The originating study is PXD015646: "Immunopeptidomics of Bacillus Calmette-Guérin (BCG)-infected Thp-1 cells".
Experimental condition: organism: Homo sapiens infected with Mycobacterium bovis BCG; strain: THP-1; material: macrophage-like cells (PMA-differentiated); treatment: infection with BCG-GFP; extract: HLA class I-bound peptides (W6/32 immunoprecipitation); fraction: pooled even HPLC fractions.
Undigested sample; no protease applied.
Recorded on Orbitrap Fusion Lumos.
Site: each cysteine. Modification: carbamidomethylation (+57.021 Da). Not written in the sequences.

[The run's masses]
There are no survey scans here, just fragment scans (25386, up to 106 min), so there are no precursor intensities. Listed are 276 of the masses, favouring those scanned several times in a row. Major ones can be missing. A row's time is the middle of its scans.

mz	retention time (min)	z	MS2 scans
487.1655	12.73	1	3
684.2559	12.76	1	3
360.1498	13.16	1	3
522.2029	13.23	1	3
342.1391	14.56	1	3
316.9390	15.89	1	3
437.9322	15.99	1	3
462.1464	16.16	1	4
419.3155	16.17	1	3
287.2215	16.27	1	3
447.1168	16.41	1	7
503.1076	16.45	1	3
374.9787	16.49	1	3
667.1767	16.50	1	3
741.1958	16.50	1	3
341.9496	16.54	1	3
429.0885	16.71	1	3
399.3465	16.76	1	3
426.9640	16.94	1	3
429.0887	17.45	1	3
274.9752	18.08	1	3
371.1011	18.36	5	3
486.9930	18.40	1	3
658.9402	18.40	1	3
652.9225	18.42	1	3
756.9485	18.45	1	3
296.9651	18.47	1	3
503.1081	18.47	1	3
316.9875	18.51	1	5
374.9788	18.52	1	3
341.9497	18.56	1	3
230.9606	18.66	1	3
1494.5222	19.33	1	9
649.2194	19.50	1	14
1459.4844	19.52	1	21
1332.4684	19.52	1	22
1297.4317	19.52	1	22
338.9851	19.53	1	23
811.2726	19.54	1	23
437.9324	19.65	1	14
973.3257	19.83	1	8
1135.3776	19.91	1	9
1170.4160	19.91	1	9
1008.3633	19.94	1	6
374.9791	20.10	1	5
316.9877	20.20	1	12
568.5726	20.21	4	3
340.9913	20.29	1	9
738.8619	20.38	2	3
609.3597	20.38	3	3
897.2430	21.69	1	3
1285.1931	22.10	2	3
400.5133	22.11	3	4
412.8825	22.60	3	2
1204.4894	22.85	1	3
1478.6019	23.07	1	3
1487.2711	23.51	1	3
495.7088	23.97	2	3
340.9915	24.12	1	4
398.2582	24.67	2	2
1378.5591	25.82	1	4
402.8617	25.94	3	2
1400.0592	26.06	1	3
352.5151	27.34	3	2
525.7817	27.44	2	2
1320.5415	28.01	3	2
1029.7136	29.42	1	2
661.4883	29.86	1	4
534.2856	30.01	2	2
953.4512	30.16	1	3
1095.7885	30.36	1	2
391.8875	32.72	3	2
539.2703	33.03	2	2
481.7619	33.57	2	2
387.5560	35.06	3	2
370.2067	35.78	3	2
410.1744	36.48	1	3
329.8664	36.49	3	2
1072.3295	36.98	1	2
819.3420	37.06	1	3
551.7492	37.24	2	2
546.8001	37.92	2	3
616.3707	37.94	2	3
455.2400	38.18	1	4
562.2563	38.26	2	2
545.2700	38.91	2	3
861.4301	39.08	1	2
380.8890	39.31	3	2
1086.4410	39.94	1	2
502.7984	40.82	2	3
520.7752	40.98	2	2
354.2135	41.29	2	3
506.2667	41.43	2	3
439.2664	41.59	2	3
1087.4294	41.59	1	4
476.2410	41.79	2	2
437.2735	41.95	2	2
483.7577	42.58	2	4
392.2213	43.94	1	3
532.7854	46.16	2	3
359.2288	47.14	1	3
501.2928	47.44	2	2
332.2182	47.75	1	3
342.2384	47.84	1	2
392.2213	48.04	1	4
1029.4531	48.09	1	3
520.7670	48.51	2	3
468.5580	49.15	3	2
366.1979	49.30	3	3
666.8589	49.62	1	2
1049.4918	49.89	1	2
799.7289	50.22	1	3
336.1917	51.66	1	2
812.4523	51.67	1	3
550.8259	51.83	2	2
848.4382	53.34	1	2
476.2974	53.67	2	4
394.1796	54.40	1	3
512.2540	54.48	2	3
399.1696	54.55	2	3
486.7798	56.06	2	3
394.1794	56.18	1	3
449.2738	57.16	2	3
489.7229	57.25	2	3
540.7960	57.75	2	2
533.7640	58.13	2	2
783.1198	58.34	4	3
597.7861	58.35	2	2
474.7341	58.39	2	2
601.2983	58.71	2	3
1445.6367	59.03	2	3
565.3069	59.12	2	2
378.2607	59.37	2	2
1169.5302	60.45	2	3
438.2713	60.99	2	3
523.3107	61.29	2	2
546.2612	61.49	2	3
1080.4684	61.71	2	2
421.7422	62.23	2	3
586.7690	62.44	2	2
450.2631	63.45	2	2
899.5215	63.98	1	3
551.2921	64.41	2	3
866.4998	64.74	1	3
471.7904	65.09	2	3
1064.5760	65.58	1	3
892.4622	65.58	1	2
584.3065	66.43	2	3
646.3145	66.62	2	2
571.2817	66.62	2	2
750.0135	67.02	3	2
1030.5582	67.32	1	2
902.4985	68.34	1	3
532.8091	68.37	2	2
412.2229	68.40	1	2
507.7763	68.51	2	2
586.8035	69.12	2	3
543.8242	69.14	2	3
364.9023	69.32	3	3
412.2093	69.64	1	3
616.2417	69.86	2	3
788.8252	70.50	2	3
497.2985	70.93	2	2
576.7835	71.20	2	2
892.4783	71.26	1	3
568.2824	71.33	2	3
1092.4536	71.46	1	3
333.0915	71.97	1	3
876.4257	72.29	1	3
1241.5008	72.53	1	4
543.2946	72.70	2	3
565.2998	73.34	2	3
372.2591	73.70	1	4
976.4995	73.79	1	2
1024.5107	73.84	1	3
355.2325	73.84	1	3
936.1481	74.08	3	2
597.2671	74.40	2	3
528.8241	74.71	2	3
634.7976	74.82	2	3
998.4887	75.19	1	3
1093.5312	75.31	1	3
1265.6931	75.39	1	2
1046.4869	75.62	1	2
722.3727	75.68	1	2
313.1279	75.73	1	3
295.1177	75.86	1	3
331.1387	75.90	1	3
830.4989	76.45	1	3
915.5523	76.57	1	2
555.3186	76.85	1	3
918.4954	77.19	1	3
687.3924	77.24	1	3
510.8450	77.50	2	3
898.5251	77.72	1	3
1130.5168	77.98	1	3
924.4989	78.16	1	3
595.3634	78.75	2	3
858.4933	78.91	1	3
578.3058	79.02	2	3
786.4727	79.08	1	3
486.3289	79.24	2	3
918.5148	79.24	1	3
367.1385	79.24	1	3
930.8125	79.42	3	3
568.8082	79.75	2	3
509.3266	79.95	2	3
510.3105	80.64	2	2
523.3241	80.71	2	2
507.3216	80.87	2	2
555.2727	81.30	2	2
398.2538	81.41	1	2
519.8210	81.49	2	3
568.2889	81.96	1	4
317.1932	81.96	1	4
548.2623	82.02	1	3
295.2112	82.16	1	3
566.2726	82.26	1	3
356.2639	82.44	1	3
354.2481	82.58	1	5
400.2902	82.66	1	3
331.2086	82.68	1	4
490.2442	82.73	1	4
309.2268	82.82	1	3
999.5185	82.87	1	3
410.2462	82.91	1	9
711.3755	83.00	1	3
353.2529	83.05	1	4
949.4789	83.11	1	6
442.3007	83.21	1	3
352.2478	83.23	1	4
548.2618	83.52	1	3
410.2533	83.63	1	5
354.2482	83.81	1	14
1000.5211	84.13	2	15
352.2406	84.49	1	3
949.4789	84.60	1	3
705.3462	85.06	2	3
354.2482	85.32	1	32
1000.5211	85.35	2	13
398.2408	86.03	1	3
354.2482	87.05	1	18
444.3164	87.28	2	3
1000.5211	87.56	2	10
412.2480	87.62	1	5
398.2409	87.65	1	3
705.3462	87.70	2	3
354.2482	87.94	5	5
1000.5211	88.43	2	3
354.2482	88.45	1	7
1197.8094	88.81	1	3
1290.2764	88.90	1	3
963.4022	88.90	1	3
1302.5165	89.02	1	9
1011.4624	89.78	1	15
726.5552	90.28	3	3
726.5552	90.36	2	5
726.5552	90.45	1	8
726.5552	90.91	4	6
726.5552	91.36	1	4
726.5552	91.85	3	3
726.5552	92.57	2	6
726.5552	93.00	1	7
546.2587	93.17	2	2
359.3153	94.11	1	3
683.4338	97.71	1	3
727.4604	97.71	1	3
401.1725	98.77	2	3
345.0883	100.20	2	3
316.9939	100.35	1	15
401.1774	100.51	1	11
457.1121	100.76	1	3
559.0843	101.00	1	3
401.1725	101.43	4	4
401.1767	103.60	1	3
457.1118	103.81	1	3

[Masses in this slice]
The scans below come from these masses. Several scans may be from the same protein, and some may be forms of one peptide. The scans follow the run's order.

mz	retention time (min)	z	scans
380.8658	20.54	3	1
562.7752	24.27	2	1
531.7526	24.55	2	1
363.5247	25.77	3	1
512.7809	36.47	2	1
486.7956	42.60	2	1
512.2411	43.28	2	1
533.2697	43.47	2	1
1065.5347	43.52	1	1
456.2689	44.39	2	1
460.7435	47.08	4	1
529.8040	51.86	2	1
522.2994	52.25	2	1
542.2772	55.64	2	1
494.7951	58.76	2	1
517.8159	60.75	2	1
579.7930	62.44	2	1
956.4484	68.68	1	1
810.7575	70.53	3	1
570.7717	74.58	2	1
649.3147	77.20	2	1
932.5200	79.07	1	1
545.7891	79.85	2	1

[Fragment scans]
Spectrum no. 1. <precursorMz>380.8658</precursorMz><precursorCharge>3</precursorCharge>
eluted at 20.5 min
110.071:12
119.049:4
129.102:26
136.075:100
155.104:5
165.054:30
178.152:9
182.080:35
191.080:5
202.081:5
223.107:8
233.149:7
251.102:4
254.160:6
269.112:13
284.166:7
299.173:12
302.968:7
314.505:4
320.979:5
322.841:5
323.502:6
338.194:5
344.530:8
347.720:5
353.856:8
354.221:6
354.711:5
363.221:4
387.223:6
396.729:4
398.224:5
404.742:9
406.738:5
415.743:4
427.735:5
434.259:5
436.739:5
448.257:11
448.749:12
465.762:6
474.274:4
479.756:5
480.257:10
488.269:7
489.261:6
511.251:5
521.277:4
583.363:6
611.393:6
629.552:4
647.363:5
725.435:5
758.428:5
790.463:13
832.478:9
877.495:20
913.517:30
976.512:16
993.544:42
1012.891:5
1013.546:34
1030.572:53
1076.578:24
Peak identities:
- 182.08: y1
- 269.11: y2
- 511.25: y4
- 448.75: y7²⁺
- 993.54: y8
- 758.43: b6
- 436.74: b7²⁺
- 480.26: b8²⁺
- 251.10: y2-H2O
- 976.51: y8-NH3
- 488.27: y8-H2O²⁺
- 427.74: b7-H2O²⁺
- 611.39: internal-PRKTK
- 725.44: internal-PRKTKN
- 136.08: imm(Y)
Leading candidate: M(+15.99)PRKTKNSY
P(correct): 0.99
Other possibilities: n/a
Source protein: PHD finger protein 14 (PHF14, O94880, Homo sapiens)

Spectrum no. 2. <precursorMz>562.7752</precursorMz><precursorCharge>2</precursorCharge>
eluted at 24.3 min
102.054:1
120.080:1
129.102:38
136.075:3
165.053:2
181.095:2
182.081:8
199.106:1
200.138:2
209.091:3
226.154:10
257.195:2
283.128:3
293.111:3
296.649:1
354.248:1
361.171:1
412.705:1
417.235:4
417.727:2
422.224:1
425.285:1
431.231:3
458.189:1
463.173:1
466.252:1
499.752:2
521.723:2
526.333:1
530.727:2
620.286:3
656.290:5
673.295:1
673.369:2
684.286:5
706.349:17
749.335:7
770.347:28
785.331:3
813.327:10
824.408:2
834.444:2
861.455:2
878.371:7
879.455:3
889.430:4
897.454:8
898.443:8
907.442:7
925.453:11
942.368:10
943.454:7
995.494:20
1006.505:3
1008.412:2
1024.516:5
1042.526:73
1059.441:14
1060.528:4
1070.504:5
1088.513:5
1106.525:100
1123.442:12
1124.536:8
Peak identities:
- 182.08: y1
- 283.13: y2
- 673.30: y5
- 770.35: y6
- 898.44: y7
- 995.49: y8
- 706.35: y6-CH4SO
- 834.44: y7-CH4SO
- 209.09: b2-H2O
- 824.41: b7-H2O
- 412.71: b7-H2O²⁺
- 925.45: b8-H2O
- 102.05: a1
- 199.11: a2
- 1124.54: precursor
- 136.08: imm(Y)
Leading candidate: EPKPRM(+15.99)STY
P(correct): 0.99
Other possibilities: n/a
Source protein: WD repeat- and FYVE domain-containing protein 4 (WDFY4, Q6ZS81, Homo sapiens)

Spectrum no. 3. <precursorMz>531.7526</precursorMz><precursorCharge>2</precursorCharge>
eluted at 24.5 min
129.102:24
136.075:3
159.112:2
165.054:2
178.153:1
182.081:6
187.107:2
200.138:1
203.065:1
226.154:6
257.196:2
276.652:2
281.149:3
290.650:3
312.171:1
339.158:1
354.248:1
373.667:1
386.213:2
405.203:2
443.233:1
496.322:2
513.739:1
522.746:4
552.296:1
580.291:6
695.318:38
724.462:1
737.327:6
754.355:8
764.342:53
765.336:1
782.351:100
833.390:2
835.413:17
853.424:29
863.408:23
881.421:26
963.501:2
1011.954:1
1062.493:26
Peak identities:
- 182.08: y1
- 281.15: y2
- 833.39: y7
- 386.21: b3
- 443.23: b4
- 580.29: b5
- 290.65: b5²⁺
- 695.32: b6
- 782.35: b7
- 881.42: b8
- 339.16: b6-H2O²⁺
- 764.34: b7-H2O
- 863.41: b8-H2O
- 552.30: a5
- 754.36: a7
- 853.42: a8
- 522.75: precursor-H2O²⁺
- 1062.49: precursor
- 159.11: internal-SV-CO
- 187.11: internal-SV
- 203.07: internal-DS
- 136.08: imm(Y)
Leading candidate: TQRGHDSVY
P(correct): 0.99
Other possibilities: n/a
Source protein: Phospholipid phosphatase-related protein type 3 (PLPPR3, Q6T4P5, Homo sapiens)

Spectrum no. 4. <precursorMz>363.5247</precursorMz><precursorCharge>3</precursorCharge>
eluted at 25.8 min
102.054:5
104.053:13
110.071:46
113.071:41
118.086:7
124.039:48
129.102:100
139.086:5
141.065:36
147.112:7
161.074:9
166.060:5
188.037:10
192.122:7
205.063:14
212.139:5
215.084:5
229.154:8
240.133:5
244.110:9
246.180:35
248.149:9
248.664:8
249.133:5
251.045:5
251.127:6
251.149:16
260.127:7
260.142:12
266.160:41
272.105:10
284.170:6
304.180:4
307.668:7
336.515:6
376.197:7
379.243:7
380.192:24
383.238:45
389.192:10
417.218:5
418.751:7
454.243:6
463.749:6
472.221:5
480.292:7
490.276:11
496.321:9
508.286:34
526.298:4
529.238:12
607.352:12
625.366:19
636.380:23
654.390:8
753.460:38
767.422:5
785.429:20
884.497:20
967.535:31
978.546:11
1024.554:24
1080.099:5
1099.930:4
Peak identities:
- 118.09: y1
- 246.18: y2
- 383.24: y3
- 192.12: y3²⁺
- 496.32: y4
- 248.66: y4²⁺
- 625.37: y5
- 753.46: y6
- 884.50: y7
- 205.06: b2
- 229.15: y2-NH3
- 607.35: y5-H2O
- 304.18: y5-H2O²⁺
- 967.54: y8-CH4SO
- 141.07: b2-CH4SO
- 272.11: b3-CH4SO
- 529.24: b5-CH4SO
- 379.24: internal-LHK
- 380.19: internal-ELH
- 508.29: internal-KELH
- 102.05: imm(E)
- 104.05: imm(M)
- 110.07: imm(H)
Leading candidate: GM(+15.99)MKELHKV
P(correct): 0.99
Other possibilities: n/a
Source protein: Probable E3 ubiquitin-protein ligase HERC6 (HERC6, Q8IVU3, Homo sapiens)

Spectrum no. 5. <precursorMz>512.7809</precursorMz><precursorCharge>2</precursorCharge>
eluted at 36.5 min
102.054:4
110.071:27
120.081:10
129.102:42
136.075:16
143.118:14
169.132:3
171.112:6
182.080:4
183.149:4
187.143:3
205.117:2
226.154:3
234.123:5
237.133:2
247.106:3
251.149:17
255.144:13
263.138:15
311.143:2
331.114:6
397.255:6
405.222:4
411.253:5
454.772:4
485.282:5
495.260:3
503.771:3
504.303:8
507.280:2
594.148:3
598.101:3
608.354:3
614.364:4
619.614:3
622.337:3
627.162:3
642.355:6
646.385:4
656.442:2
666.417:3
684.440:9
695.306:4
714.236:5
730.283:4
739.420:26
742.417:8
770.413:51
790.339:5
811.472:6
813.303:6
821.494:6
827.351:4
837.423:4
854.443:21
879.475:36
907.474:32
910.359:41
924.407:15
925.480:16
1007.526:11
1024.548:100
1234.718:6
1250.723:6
Peak identities:
- 255.14: y2
- 739.42: y6
- 854.44: y7
- 171.11: b2
- 642.36: b6
- 770.41: b7
- 907.47: b8
- 237.13: y2-H2O
- 837.42: y7-NH3
- 143.12: a2
- 614.36: a6
- 742.42: a7
- 879.48: a8
- 503.77: precursor-H2O²⁺
- 1024.55: precursor
- 485.28: internal-SRLQ
- 110.07: imm(H)
Leading candidate: GLDSRLQHV
P(correct): 0.98
Other possibilities: n/a
Source protein: Cytoskeleton-associated protein 4 (CKAP4, Q07065, Homo sapiens)

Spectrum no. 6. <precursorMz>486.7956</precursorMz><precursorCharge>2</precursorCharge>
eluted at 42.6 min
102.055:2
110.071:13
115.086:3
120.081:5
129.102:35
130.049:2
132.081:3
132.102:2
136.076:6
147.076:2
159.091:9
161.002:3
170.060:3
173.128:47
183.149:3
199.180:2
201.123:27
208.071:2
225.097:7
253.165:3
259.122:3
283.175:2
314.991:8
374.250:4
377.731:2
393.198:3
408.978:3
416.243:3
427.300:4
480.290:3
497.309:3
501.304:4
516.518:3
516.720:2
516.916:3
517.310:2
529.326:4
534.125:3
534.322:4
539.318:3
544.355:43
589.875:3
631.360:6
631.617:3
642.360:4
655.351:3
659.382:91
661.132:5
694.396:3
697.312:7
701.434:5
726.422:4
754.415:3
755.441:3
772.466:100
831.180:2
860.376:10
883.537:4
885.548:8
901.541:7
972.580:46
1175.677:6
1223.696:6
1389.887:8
Peak identities:
- 374.25: y3
- 544.36: y5
- 659.38: y6
- 772.47: y7
- 885.55: y8
- 201.12: b2
- 883.54: b8
- 642.36: y6-NH3
- 755.44: y7-NH3
- 377.73: y7-H2O²⁺
- 173.13: a2
- 972.58: precursor
Leading candidate: SLIDGIKRA
P(correct): 0.98
Other possibilities: n/a
Source protein: Adenosylhomocysteinase (AHCY, P23526, Homo sapiens)

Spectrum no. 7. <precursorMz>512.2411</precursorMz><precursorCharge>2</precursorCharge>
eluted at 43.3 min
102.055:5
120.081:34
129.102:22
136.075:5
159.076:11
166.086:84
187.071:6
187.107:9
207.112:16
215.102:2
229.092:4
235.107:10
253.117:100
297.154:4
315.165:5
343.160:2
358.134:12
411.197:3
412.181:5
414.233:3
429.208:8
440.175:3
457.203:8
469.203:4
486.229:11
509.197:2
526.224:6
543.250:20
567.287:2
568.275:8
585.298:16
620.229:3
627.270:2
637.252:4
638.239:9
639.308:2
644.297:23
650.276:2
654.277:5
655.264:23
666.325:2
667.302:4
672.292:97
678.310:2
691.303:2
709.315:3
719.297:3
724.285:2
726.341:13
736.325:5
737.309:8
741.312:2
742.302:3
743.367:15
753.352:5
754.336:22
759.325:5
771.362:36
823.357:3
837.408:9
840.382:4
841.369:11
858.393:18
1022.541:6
Peak identities:
- 166.09: y1
- 253.12: y2
- 709.32: y6
- 837.41: y7
- 187.07: b2
- 315.17: b3
- 429.21: b4
- 543.25: b5
- 672.29: b6
- 771.36: b7
- 858.39: b8
- 235.11: y2-H2O
- 691.30: y6-H2O
- 297.15: b3-H2O
- 411.20: b4-H2O
- 412.18: b4-NH3
- 526.22: b5-NH3
- 654.28: b6-H2O
- 655.26: b6-NH3
- 753.35: b7-H2O
- 754.34: b7-NH3
- 840.38: b8-H2O
- 841.37: b8-NH3
- 159.08: a2
- 644.30: a6
- 743.37: a7
- 187.11: internal-VS
- 229.09: internal-NN
- 343.16: internal-NEV
- 358.13: internal-NNE
- 457.20: internal-NNEV
- 486.23: internal-KNNE
- 102.06: imm(E)
- 120.08: imm(F)
Leading candidate: DAKNNEVSF
P(correct): 0.99
Other possibilities: n/a
Source protein: Receptor-type tyrosine-protein phosphatase eta (PTPRJ, Q12913, Homo sapiens)

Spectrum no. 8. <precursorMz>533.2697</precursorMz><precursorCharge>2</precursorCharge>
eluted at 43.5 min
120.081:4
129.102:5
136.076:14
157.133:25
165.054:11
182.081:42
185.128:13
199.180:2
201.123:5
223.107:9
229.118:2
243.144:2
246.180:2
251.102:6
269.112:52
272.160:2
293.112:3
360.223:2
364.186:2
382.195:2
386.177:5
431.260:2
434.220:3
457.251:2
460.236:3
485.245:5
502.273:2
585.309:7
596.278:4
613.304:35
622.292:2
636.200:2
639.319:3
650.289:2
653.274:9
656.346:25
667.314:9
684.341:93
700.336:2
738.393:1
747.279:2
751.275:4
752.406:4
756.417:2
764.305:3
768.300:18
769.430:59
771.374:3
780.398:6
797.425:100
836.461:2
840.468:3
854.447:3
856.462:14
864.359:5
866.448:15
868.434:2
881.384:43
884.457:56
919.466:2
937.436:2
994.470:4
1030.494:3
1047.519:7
Peak identities:
- 182.08: y1
- 269.11: y2
- 382.20: y3
- 836.46: y7
- 386.18: b3
- 485.25: b4
- 613.30: b5
- 684.34: b6
- 797.43: b7
- 884.46: b8
- 251.10: y2-H2O
- 364.19: y3-H2O
- 596.28: b5-NH3
- 667.31: b6-NH3
- 780.40: b7-NH3
- 866.45: b8-H2O
- 434.22: b8-NH3²⁺
- 457.25: a4
- 585.31: a5
- 656.35: a6
- 769.43: a7
- 856.46: a8
- 157.13: internal-AL-CO
- 185.13: internal-AL
- 201.12: internal-LS
- 272.16: internal-ALS
- 136.08: imm(Y)
Leading candidate: NDRVQALSY
P(correct): 0.99
Other possibilities: n/a
Source protein: WD repeat and FYVE domain-containing protein 2 (WDFY2, Q96P53, Homo sapiens)

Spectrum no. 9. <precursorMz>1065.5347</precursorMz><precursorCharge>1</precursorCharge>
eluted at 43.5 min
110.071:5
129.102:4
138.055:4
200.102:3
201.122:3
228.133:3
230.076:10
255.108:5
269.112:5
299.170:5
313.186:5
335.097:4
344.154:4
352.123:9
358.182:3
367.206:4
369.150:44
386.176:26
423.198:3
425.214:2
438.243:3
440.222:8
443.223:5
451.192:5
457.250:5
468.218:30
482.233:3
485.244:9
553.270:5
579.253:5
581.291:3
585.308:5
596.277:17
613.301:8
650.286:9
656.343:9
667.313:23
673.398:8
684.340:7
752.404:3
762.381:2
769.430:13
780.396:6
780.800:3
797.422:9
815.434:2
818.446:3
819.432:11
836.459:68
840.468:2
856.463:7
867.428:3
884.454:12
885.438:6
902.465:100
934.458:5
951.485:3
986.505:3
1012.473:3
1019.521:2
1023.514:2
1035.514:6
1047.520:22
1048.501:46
Same neutral mass as scan 8, in a different charge state and at about the same time. Recurring here: scan 8's b3, b4, b5, b6, b7, b8, y2 and y7.
Peak identities:
- 269.11: y2
- 581.29: y5
- 836.46: y7
- 951.49: y8
- 230.08: b2
- 386.18: b3
- 485.24: b4
- 613.30: b5
- 684.34: b6
- 797.42: b7
- 884.45: b8
- 818.45: y7-H2O
- 819.43: y7-NH3
- 934.46: y8-NH3
- 468.22: b4-NH3
- 596.28: b5-NH3
- 667.31: b6-NH3
- 780.40: b7-NH3
- 867.43: b8-NH3
- 358.18: a3
- 457.25: a4
- 585.31: a5
- 656.34: a6
- 769.43: a7
- 856.46: a8
- 1047.52: precursor-H2O
- 1048.50: precursor-NH3
- 200.10: internal-QA
- 201.12: internal-LS
- 228.13: internal-VQ
- 299.17: internal-VQA
- 313.19: internal-QAL
Leading candidate: NDRVQALSY
P(correct): 0.99
Other possibilities: n/a
Source protein: WD repeat and FYVE domain-containing protein 2 (WDFY2, Q96P53, Homo sapiens)

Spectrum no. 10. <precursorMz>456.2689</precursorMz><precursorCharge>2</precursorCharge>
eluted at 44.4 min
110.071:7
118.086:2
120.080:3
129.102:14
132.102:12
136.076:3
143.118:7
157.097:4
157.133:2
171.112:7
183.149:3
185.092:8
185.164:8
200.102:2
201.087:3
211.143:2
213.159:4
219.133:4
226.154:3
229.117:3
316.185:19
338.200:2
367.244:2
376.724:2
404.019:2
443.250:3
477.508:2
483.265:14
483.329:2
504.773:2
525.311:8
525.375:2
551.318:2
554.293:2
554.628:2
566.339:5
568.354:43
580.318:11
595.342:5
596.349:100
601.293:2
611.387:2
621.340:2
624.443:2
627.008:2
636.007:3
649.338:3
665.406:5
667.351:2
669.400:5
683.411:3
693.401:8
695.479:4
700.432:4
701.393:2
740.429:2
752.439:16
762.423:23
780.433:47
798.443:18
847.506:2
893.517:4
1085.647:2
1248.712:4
Peak identities:
- 132.10: y1
- 219.13: y2
- 316.19: y3
- 701.39: y7
- 798.44: y8
- 211.14: b2
- 367.24: b3
- 525.31: b5
- 596.35: b6
- 693.40: b7
- 780.43: b8
- 338.20: b7-H2O²⁺
- 762.42: b8-H2O
- 183.15: a2
- 568.35: a6
- 665.41: a7
- 752.44: a8
- 157.10: internal-PS-CO
- 185.09: internal-PS
- 483.27: internal-PRASA
- 580.32: internal-PRASAP
Leading candidate: LPRASAPSL
P(correct): 0.99
Other possibilities: n/a
Source protein: Phospholipid phosphatase-related protein type 3 (PLPPR3, Q6T4P5, Homo sapiens)

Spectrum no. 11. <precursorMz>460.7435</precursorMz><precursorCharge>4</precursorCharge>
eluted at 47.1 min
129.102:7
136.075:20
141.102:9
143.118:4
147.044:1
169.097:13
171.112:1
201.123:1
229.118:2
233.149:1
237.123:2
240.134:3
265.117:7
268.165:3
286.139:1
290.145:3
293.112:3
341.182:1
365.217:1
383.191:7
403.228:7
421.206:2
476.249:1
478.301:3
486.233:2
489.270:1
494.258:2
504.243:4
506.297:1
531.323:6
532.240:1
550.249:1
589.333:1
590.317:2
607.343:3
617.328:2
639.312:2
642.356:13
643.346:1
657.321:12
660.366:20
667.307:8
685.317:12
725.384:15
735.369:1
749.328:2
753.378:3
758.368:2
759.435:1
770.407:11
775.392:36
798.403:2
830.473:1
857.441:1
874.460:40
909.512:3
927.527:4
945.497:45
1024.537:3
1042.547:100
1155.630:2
Peak identities:
- 290.15: y2
- 403.23: y3
- 531.32: y4
- 660.37: y5
- 775.39: y6
- 874.46: y7
- 945.50: y8
- 1042.55: y9
- 1155.63: y10
- 293.11: b2
- 421.21: b3
- 685.32: b5
- 798.40: b6
- 642.36: y5-H2O
- 758.37: y6-NH3
- 857.44: y7-NH3
- 1024.54: y9-H2O
- 504.24: b4-H2O
- 667.31: b5-H2O
- 265.12: a2
- 657.32: a5
- 770.41: a6
- 141.10: internal-PA-CO
- 143.12: internal-AV-CO
- 169.10: internal-PA
- 171.11: internal-AV
- 268.17: internal-PAV
- 286.14: internal-AVD
- 383.19: internal-PAVD
- 506.30: internal-KTYL
- 136.08: imm(Y)
Leading candidate: YEKTYLPAVDEKLRD
P(correct): 0.99
Other possibilities: n/a
Source protein: Apolipoprotein C-II (APOC2, P02655, Homo sapiens)

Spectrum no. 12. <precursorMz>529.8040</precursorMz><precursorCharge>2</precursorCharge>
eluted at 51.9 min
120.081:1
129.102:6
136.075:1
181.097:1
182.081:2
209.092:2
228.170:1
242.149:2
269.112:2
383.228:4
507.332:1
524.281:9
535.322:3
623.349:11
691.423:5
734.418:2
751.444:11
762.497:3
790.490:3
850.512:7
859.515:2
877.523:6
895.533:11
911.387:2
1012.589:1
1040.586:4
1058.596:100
Peak identities:
- 182.08: y1
- 269.11: y2
- 524.28: y4
- 623.35: y5
- 751.44: y6
- 850.51: y7
- 209.09: b2
- 535.32: b5
- 691.42: b6
- 790.49: b7
- 877.52: b8
- 734.42: y6-NH3
- 859.52: b8-H2O
- 181.10: a2
- 762.50: a7
- 1058.60: precursor
- 136.08: imm(Y)
Leading candidate: (-17.03)-QPVKVRVSY
P(correct): 0.99
Other possibilities: n/a
Source protein: Pre-mRNA-processing-splicing factor 8 (PRPF8, Q6P2Q9, Homo sapiens)

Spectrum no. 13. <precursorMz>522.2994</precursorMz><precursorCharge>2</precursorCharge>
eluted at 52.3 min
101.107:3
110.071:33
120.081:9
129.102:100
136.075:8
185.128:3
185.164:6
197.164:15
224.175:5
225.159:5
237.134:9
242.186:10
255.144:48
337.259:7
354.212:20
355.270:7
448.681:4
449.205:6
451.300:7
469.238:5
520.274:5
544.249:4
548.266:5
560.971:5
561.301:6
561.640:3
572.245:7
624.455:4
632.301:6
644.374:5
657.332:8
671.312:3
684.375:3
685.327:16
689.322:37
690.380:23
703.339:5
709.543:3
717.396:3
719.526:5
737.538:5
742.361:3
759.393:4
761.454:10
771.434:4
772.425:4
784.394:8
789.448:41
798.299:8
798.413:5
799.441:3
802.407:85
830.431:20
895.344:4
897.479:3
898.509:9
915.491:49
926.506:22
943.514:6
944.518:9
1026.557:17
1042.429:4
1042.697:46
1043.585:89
Peak identities:
- 255.14: y2
- 354.21: y3
- 469.24: y4
- 632.30: y5
- 689.32: y6
- 802.41: y7
- 915.49: y8
- 242.19: b2
- 355.27: b3
- 690.38: b6
- 789.45: b7
- 926.51: b8
- 237.13: y2-H2O
- 671.31: y6-H2O
- 784.39: y7-H2O
- 897.48: y8-H2O
- 224.18: b2-H2O
- 225.16: b2-NH3
- 337.26: b3-H2O
- 771.43: b7-H2O
- 772.43: b7-NH3
- 101.11: a1
- 761.45: a7
- 898.51: a8
- 1043.59: precursor
- 449.21: internal-LGYD
- 110.07: imm(H)
- 136.08: imm(Y)
Leading candidate: KLLGYDVHV
P(correct): 0.99
Other possibilities: n/a
Source protein: Caspase-2 (CASP2, P42575, Homo sapiens)

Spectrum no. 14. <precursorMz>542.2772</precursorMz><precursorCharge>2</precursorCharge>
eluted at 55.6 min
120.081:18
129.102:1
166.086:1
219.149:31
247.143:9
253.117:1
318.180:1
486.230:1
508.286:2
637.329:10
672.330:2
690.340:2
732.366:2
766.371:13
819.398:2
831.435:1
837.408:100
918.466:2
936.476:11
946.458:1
Peak identities:
- 166.09: y1
- 253.12: y2
- 508.29: y4
- 637.33: y5
- 766.37: y6
- 837.41: y7
- 936.48: y8
- 247.14: b2
- 318.18: b3
- 732.37: b6
- 831.44: b7
- 918.47: b8
- 819.40: y7-H2O
- 219.15: a2
- 486.23: internal-AEER
- 120.08: imm(F)
Leading candidate: FVAEERVSF
P(correct): 0.99
Other possibilities: n/a
Source protein: WD repeat- and FYVE domain-containing protein 4 (WDFY4, Q6ZS81, Homo sapiens)

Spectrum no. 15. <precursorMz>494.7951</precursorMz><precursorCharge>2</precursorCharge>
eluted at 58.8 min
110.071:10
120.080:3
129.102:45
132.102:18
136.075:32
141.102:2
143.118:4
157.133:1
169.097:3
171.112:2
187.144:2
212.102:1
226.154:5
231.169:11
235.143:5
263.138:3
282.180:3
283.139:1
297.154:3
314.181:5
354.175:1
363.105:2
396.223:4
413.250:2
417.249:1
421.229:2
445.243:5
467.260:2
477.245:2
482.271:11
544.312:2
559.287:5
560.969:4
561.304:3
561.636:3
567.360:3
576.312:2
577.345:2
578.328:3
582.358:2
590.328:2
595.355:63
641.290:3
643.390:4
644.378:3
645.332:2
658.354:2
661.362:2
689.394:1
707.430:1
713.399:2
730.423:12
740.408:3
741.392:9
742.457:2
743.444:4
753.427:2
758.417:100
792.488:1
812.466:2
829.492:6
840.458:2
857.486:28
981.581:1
Peak identities:
- 132.10: y1
- 231.17: y2
- 314.18: b3
- 482.27: b5
- 595.36: b6
- 758.42: b7
- 857.49: b8
- 297.15: b3-NH3
- 577.35: b6-H2O
- 578.33: b6-NH3
- 740.41: b7-H2O
- 741.39: b7-NH3
- 840.46: b8-NH3
- 567.36: a6
- 730.42: a7
- 829.49: a8
- 141.10: internal-PA-CO
- 169.10: internal-PA
- 212.10: internal-NP
- 235.14: internal-YV-CO
- 263.14: internal-YV
- 282.18: internal-PAL
- 283.14: internal-ANP
- 354.18: internal-ANPA
- 396.22: internal-NPAL
- 445.24: internal-PALY
- 544.31: internal-PALYV
- 136.08: imm(Y)
Leading candidate: KANPALYVL
P(correct): 0.99
Other possibilities: n/a
Source protein: Pre-mRNA-processing-splicing factor 8 (PRPF8, Q6P2Q9, Homo sapiens)

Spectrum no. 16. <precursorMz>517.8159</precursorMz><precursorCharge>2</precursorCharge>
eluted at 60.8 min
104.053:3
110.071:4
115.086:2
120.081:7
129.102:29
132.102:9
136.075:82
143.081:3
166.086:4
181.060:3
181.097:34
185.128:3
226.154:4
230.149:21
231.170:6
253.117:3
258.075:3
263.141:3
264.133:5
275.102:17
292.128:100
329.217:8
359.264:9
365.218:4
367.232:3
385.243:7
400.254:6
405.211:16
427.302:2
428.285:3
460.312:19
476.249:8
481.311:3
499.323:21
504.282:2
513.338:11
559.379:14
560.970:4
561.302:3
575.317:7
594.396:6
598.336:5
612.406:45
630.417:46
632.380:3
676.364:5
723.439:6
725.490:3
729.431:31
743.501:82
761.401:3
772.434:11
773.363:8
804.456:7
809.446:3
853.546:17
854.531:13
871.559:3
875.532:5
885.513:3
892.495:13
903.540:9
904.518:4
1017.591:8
Peak identities:
- 132.10: y1
- 231.17: y2
- 359.26: y3
- 460.31: y4
- 559.38: y5
- 630.42: y6
- 743.50: y7
- 871.56: y8
- 292.13: b2
- 405.21: b3
- 476.25: b4
- 575.32: b5
- 676.36: b6
- 804.46: b7
- 612.41: y6-H2O
- 725.49: y7-H2O
- 853.55: y8-H2O
- 854.53: y8-NH3
- 275.10: b2-NH3
- 885.51: b8-H2O
- 264.13: a2
- 185.13: internal-IA
- 230.15: internal-TK
- 329.22: internal-VTK
- 385.24: internal-IAVT
- 400.25: internal-AVTK
- 428.29: internal-VTKV
- 136.08: imm(Y)
Leading candidate: YQIAVTKVL
P(correct): 0.99
Other possibilities: n/a
Source protein: Structural maintenance of chromosomes protein 1A (SMC1A, Q14683, Homo sapiens)

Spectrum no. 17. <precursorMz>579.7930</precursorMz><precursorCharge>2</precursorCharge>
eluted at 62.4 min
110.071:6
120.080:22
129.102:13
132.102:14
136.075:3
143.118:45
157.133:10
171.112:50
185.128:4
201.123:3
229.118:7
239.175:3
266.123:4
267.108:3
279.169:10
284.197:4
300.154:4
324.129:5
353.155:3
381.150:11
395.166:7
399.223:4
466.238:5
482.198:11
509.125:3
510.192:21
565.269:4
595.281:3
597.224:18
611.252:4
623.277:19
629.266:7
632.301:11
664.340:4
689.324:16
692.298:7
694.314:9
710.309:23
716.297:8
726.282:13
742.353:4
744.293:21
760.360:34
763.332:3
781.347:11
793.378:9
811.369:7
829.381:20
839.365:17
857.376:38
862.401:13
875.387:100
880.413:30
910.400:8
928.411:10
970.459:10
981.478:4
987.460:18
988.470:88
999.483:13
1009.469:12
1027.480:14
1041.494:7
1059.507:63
Peak identities:
- 132.10: y1
- 279.17: y2
- 632.30: y5
- 689.32: y6
- 760.36: y7
- 875.39: y8
- 988.47: y9
- 1059.51: y10
- 171.11: b2
- 284.20: b3
- 399.22: b4
- 664.34: b7
- 793.38: b8
- 880.41: b9
- 1027.48: b10
- 742.35: y7-H2O
- 857.38: y8-H2O
- 970.46: y9-H2O
- 1041.49: y10-H2O
- 862.40: b9-H2O
- 1009.47: b10-H2O
- 143.12: a2
- 999.48: a10
- 157.13: internal-AI-CO
- 185.13: internal-AI
- 201.12: internal-ID-CO
- 229.12: internal-ID
- 266.12: internal-AGH
- 267.11: internal-HE
- 300.15: internal-AID
- 324.13: internal-GHE
- 381.15: internal-DAGH
- 395.17: internal-AGHE
- 110.07: imm(H)
- 120.08: imm(F)
Leading candidate: VAIDAGHESFL
P(correct): 0.99
Other possibilities: n/a
Source protein: Procathepsin L (CTSL, P07711, Homo sapiens)

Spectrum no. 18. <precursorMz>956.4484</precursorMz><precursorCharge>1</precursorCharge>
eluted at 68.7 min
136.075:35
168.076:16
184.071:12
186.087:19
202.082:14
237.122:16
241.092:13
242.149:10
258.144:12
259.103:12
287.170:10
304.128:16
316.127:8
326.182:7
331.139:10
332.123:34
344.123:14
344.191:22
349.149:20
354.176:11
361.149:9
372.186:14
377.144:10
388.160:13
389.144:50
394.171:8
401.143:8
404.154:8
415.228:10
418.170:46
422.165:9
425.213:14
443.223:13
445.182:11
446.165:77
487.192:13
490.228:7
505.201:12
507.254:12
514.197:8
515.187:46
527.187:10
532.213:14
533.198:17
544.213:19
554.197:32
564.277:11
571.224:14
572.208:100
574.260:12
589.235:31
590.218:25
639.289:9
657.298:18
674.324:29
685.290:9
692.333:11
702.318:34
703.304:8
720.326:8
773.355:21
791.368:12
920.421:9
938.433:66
Peak identities:
- 237.12: y2
- 186.09: b2
- 349.15: b3
- 720.33: b8
- 791.37: b9
- 445.18: b5-H2O
- 446.17: b5-NH3
- 532.21: b6-H2O
- 533.20: b6-NH3
- 589.24: b7-H2O
- 590.22: b7-NH3
- 702.32: b8-H2O
- 703.30: b8-NH3
- 773.36: b9-H2O
- 692.33: a8
- 938.43: precursor-H2O
- 184.07: internal-GGS-H2O
- 202.08: internal-GGS
- 242.15: internal-GLA
- 258.14: internal-SGL
- 259.10: internal-GGSG
- 136.08: imm(Y)
Leading candidate: QGYGGSGLAF
P(correct): 0.90
Other possibilities: n/a
Source protein: Homeobox protein OTX1 (OTX1, P32242, Homo sapiens)

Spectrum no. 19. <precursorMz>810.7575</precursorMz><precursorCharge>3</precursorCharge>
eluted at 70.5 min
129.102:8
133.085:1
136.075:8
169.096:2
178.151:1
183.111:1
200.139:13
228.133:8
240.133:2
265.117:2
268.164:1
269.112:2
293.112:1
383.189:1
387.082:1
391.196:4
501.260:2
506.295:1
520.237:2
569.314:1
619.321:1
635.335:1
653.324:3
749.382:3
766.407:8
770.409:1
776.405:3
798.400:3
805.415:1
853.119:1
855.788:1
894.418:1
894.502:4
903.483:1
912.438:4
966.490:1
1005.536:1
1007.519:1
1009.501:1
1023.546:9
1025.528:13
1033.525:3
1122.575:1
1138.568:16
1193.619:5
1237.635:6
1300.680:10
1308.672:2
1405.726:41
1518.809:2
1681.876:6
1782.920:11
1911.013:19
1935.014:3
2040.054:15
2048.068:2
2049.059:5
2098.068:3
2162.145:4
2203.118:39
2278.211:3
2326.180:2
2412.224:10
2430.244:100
Peak identities:
- 269.11: y2
- 653.32: y5
- 766.41: y6
- 894.50: y7
- 1023.55: y8
- 1138.57: y9
- 1237.64: y10
- 619.32: y10²⁺
- 1308.67: y11
- 1405.73: y12
- 1518.81: y13
- 1681.88: y14
- 1782.92: y15
- 1911.01: y16
- 2040.05: y17
- 2203.12: y18
- 228.13: b2
- 391.20: b3
- 520.24: b4
- 749.38: b6
- 912.44: b7
- 1025.53: b8
- 1122.58: b9
- 1193.62: b10
- 2049.06: b17
- 2162.15: b18
- 1005.54: y8-H2O
- 1007.52: b8-H2O
- 200.14: a2
- 2430.24: precursor
- 169.10: internal-PA
- 265.12: internal-TY
- 268.16: internal-PAV
- 293.11: internal-YE
- 383.19: internal-PAVD
- 506.30: internal-KTYL
- 136.08: imm(Y)
Leading candidate: NLYEKTYLPAVDEKLRDLYS
P(correct): 0.99
Other possibilities: n/a
Source protein: Apolipoprotein C-II (APOC2, P02655, Homo sapiens)

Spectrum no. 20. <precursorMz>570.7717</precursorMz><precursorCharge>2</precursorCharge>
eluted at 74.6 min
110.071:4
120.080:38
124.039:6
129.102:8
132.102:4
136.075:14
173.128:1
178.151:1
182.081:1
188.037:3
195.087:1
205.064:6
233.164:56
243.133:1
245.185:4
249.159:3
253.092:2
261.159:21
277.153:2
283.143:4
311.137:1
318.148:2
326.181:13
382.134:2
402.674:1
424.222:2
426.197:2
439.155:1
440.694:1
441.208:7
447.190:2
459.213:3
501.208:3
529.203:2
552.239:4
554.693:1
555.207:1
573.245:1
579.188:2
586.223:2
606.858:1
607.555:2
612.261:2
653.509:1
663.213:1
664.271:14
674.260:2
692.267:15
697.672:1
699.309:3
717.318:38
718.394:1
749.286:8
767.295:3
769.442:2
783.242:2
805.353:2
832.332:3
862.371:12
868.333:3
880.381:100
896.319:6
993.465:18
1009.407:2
Peak identities:
- 132.10: y1
- 326.18: y3
- 441.21: y4
- 717.32: y6
- 880.38: y7
- 440.69: y7²⁺
- 993.47: y8
- 261.16: b2
- 424.22: b3
- 552.24: y5-H2O
- 699.31: y6-H2O
- 862.37: y7-H2O
- 233.16: a2
- 195.09: internal-HG
- 249.16: internal-LY-CO
- 253.09: internal-DH
- 277.15: internal-LY
- 283.14: internal-YF-CO
- 311.14: internal-YF
- 382.13: internal-EDH
- 439.16: internal-EDHG
- 529.20: internal-FEDH
- 555.21: internal-YFED
- 110.07: imm(H)
- 120.08: imm(F)
- 136.08: imm(Y)
Leading candidate: FLYFEDHGL
P(correct): 0.99
Other possibilities: n/a
Source protein: WD repeat-containing protein 41 (WDR41, Q9HAD4, Homo sapiens)

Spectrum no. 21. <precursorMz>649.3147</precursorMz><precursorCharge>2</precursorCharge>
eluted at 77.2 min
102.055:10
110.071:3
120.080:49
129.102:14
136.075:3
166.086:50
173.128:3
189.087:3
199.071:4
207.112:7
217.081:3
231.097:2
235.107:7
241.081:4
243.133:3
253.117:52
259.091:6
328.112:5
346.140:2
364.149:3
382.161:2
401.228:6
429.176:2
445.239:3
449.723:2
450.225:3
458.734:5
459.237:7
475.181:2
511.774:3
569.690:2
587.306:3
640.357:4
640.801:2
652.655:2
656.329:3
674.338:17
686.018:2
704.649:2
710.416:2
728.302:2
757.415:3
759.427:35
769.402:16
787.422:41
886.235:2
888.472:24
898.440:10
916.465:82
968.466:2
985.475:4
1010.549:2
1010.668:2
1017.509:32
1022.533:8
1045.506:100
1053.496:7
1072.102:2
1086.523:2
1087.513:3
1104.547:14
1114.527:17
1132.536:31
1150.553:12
Peak identities:
- 166.09: y1
- 253.12: y2
- 382.16: y3
- 1053.50: y8
- 1150.55: y9
- 401.23: b3
- 587.31: b4
- 674.34: b5
- 787.42: b6
- 916.47: b7
- 458.73: b7²⁺
- 1045.51: b8
- 1132.54: b9
- 235.11: y2-H2O
- 364.15: y3-H2O
- 656.33: b5-H2O
- 450.23: b7-NH3²⁺
- 1114.53: b9-H2O
- 759.43: a6
- 888.47: a7
- 1017.51: a8
- 1104.55: a9
- 640.80: precursor-NH3²⁺
- 189.09: internal-ES-CO
- 199.07: internal-ES-H2O
- 217.08: internal-ES
- 231.10: internal-EE-CO
- 241.08: internal-EE-H2O
- 243.13: internal-IE
- 259.09: internal-EE
- 640.36: internal-PRWSI
- 769.40: internal-PRWSIE
- 102.06: imm(E)
- 120.08: imm(F)
Leading candidate: FPRWSIEESF
P(correct): 0.99
Other possibilities: n/a
Source protein: Folliculin-interacting protein 1 (FNIP1, Q8TF40, Homo sapiens)

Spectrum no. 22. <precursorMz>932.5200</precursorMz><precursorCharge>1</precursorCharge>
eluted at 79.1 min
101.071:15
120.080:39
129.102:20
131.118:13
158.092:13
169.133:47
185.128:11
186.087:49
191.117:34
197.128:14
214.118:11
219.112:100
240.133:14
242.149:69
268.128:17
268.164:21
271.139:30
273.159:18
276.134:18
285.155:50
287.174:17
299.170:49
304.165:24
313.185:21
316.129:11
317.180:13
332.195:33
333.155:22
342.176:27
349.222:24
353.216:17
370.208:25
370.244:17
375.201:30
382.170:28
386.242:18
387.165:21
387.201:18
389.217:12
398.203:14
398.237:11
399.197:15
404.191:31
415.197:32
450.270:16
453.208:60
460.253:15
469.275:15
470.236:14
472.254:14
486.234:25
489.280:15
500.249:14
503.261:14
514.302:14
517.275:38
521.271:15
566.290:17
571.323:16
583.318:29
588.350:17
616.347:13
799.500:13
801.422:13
Peak identities:
- 317.18: y3
- 219.11: b2
- 332.20: b3
- 460.25: b4
- 517.28: b5
- 616.35: b6
- 801.42: b8
- 185.13: y2-H2O
- 299.17: y3-H2O
- 398.24: y4-H2O
- 500.25: b5-NH3
- 191.12: a2
- 489.28: a5
- 588.35: a6
- 271.14: internal-GVN
- 285.16: internal-QGV
- 313.19: internal-ALQ
- 342.18: internal-GVNA
- 370.21: internal-ALQG
- 399.20: internal-QGVN
- 101.07: imm(Q)
- 120.08: imm(F)
Leading candidate: FALQGVNAL
P(correct): 0.99
Other possibilities: n/a
Source protein: Zinc finger protein ZFAT (ZFAT, Q9P243, Homo sapiens)

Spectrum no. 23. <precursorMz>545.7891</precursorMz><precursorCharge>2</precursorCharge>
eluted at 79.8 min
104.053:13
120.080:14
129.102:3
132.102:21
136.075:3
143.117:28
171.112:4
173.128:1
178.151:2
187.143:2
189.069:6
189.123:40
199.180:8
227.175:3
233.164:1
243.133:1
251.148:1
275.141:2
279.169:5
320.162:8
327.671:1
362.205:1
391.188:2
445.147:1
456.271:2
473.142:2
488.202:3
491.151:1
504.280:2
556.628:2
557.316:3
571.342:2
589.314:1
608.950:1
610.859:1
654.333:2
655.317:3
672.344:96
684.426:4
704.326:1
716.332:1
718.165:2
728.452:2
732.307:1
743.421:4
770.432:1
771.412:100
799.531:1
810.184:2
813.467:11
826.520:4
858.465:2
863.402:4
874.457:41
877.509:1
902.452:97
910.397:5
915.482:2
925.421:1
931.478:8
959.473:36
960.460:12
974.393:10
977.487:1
Peak identities:
- 132.10: y1
- 189.12: y2
- 320.16: y3
- 456.27: b3
- 557.32: b4
- 672.34: b5
- 771.41: b6
- 902.45: b7
- 959.47: b8
- 171.11: y2-H2O
- 654.33: b5-H2O
- 655.32: b5-NH3
- 327.67: b5-H2O²⁺
- 743.42: a6
- 874.46: a7
- 931.48: a8
- 189.07: internal-MG
- 104.05: imm(M)
Leading candidate: RLWTDVMGI
P(correct): 0.99
Other possibilities: n/a
Source protein: SAM and SH3 domain-containing protein 1 (SASH1, O94885, Homo sapiens)

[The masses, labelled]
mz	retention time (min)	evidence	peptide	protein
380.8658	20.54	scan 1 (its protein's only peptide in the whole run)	M(+15.99)PRKTKNSY	PHF14 (rests on one peptide)
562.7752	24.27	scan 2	EPKPRM(+15.99)STY	WDFY4
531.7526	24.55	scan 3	TQRGHDSVY	PLPPR3
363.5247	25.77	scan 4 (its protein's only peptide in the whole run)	GM(+15.99)MKELHKV	HERC6 (rests on one peptide)
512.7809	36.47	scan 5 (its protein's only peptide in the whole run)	GLDSRLQHV	CKAP4 (rests on one peptide)
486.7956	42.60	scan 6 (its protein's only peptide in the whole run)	SLIDGIKRA	AHCY (rests on one peptide)
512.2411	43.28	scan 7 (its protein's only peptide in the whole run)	DAKNNEVSF	PTPRJ (rests on one peptide)
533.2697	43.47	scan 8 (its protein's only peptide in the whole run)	NDRVQALSY	WDFY2 (rests on one peptide)
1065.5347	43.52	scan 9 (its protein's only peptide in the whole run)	NDRVQALSY	WDFY2 (rests on one peptide)
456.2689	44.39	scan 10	LPRASAPSL	PLPPR3
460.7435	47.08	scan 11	YEKTYLPAVDEKLRD	APOC2
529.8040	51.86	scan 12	(-17.03)-QPVKVRVSY	PRPF8
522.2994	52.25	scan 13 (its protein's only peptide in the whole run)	KLLGYDVHV	CASP2 (rests on one peptide)
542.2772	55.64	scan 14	FVAEERVSF	WDFY4
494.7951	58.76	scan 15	KANPALYVL	PRPF8
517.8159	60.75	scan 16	YQIAVTKVL	SMC1A
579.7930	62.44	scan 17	VAIDAGHESFL	CTSL
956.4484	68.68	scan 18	QGYGGSGLAF	OTX1
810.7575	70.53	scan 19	NLYEKTYLPAVDEKLRDLYS	APOC2
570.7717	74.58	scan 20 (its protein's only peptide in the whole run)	FLYFEDHGL	WDR41 (rests on one peptide)
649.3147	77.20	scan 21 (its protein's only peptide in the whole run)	FPRWSIEESF	FNIP1 (rests on one peptide)
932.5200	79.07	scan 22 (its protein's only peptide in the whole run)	FALQGVNAL	ZFAT (rests on one peptide)
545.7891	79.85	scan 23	RLWTDVMGI	SASH1

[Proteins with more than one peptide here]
- Scans 2 and 14: 2 peptides of WD repeat- and FYVE domain-containing protein 4 (WDFY4, Q6ZS81, Homo sapiens). These scans cover residues 1280-1288 and 2082-2090 of its 3184 residues.
- Scans 3 and 10: 2 peptides of Phospholipid phosphatase-related protein type 3 (PLPPR3, Q6T4P5, Homo sapiens). These scans cover residues 307-315 and 377-385 of its 718 residues.
- Scans 11 and 19: 2 peptides of Apolipoprotein C-II (APOC2, P02655, Homo sapiens). These scans cover residues 57-76 of its 101 residues.
- Scans 12 and 15: 2 peptides of Pre-mRNA-processing-splicing factor 8 (PRPF8, Q6P2Q9, Homo sapiens). These scans cover residues 439-447 and 1735-1743 of its 2335 residues.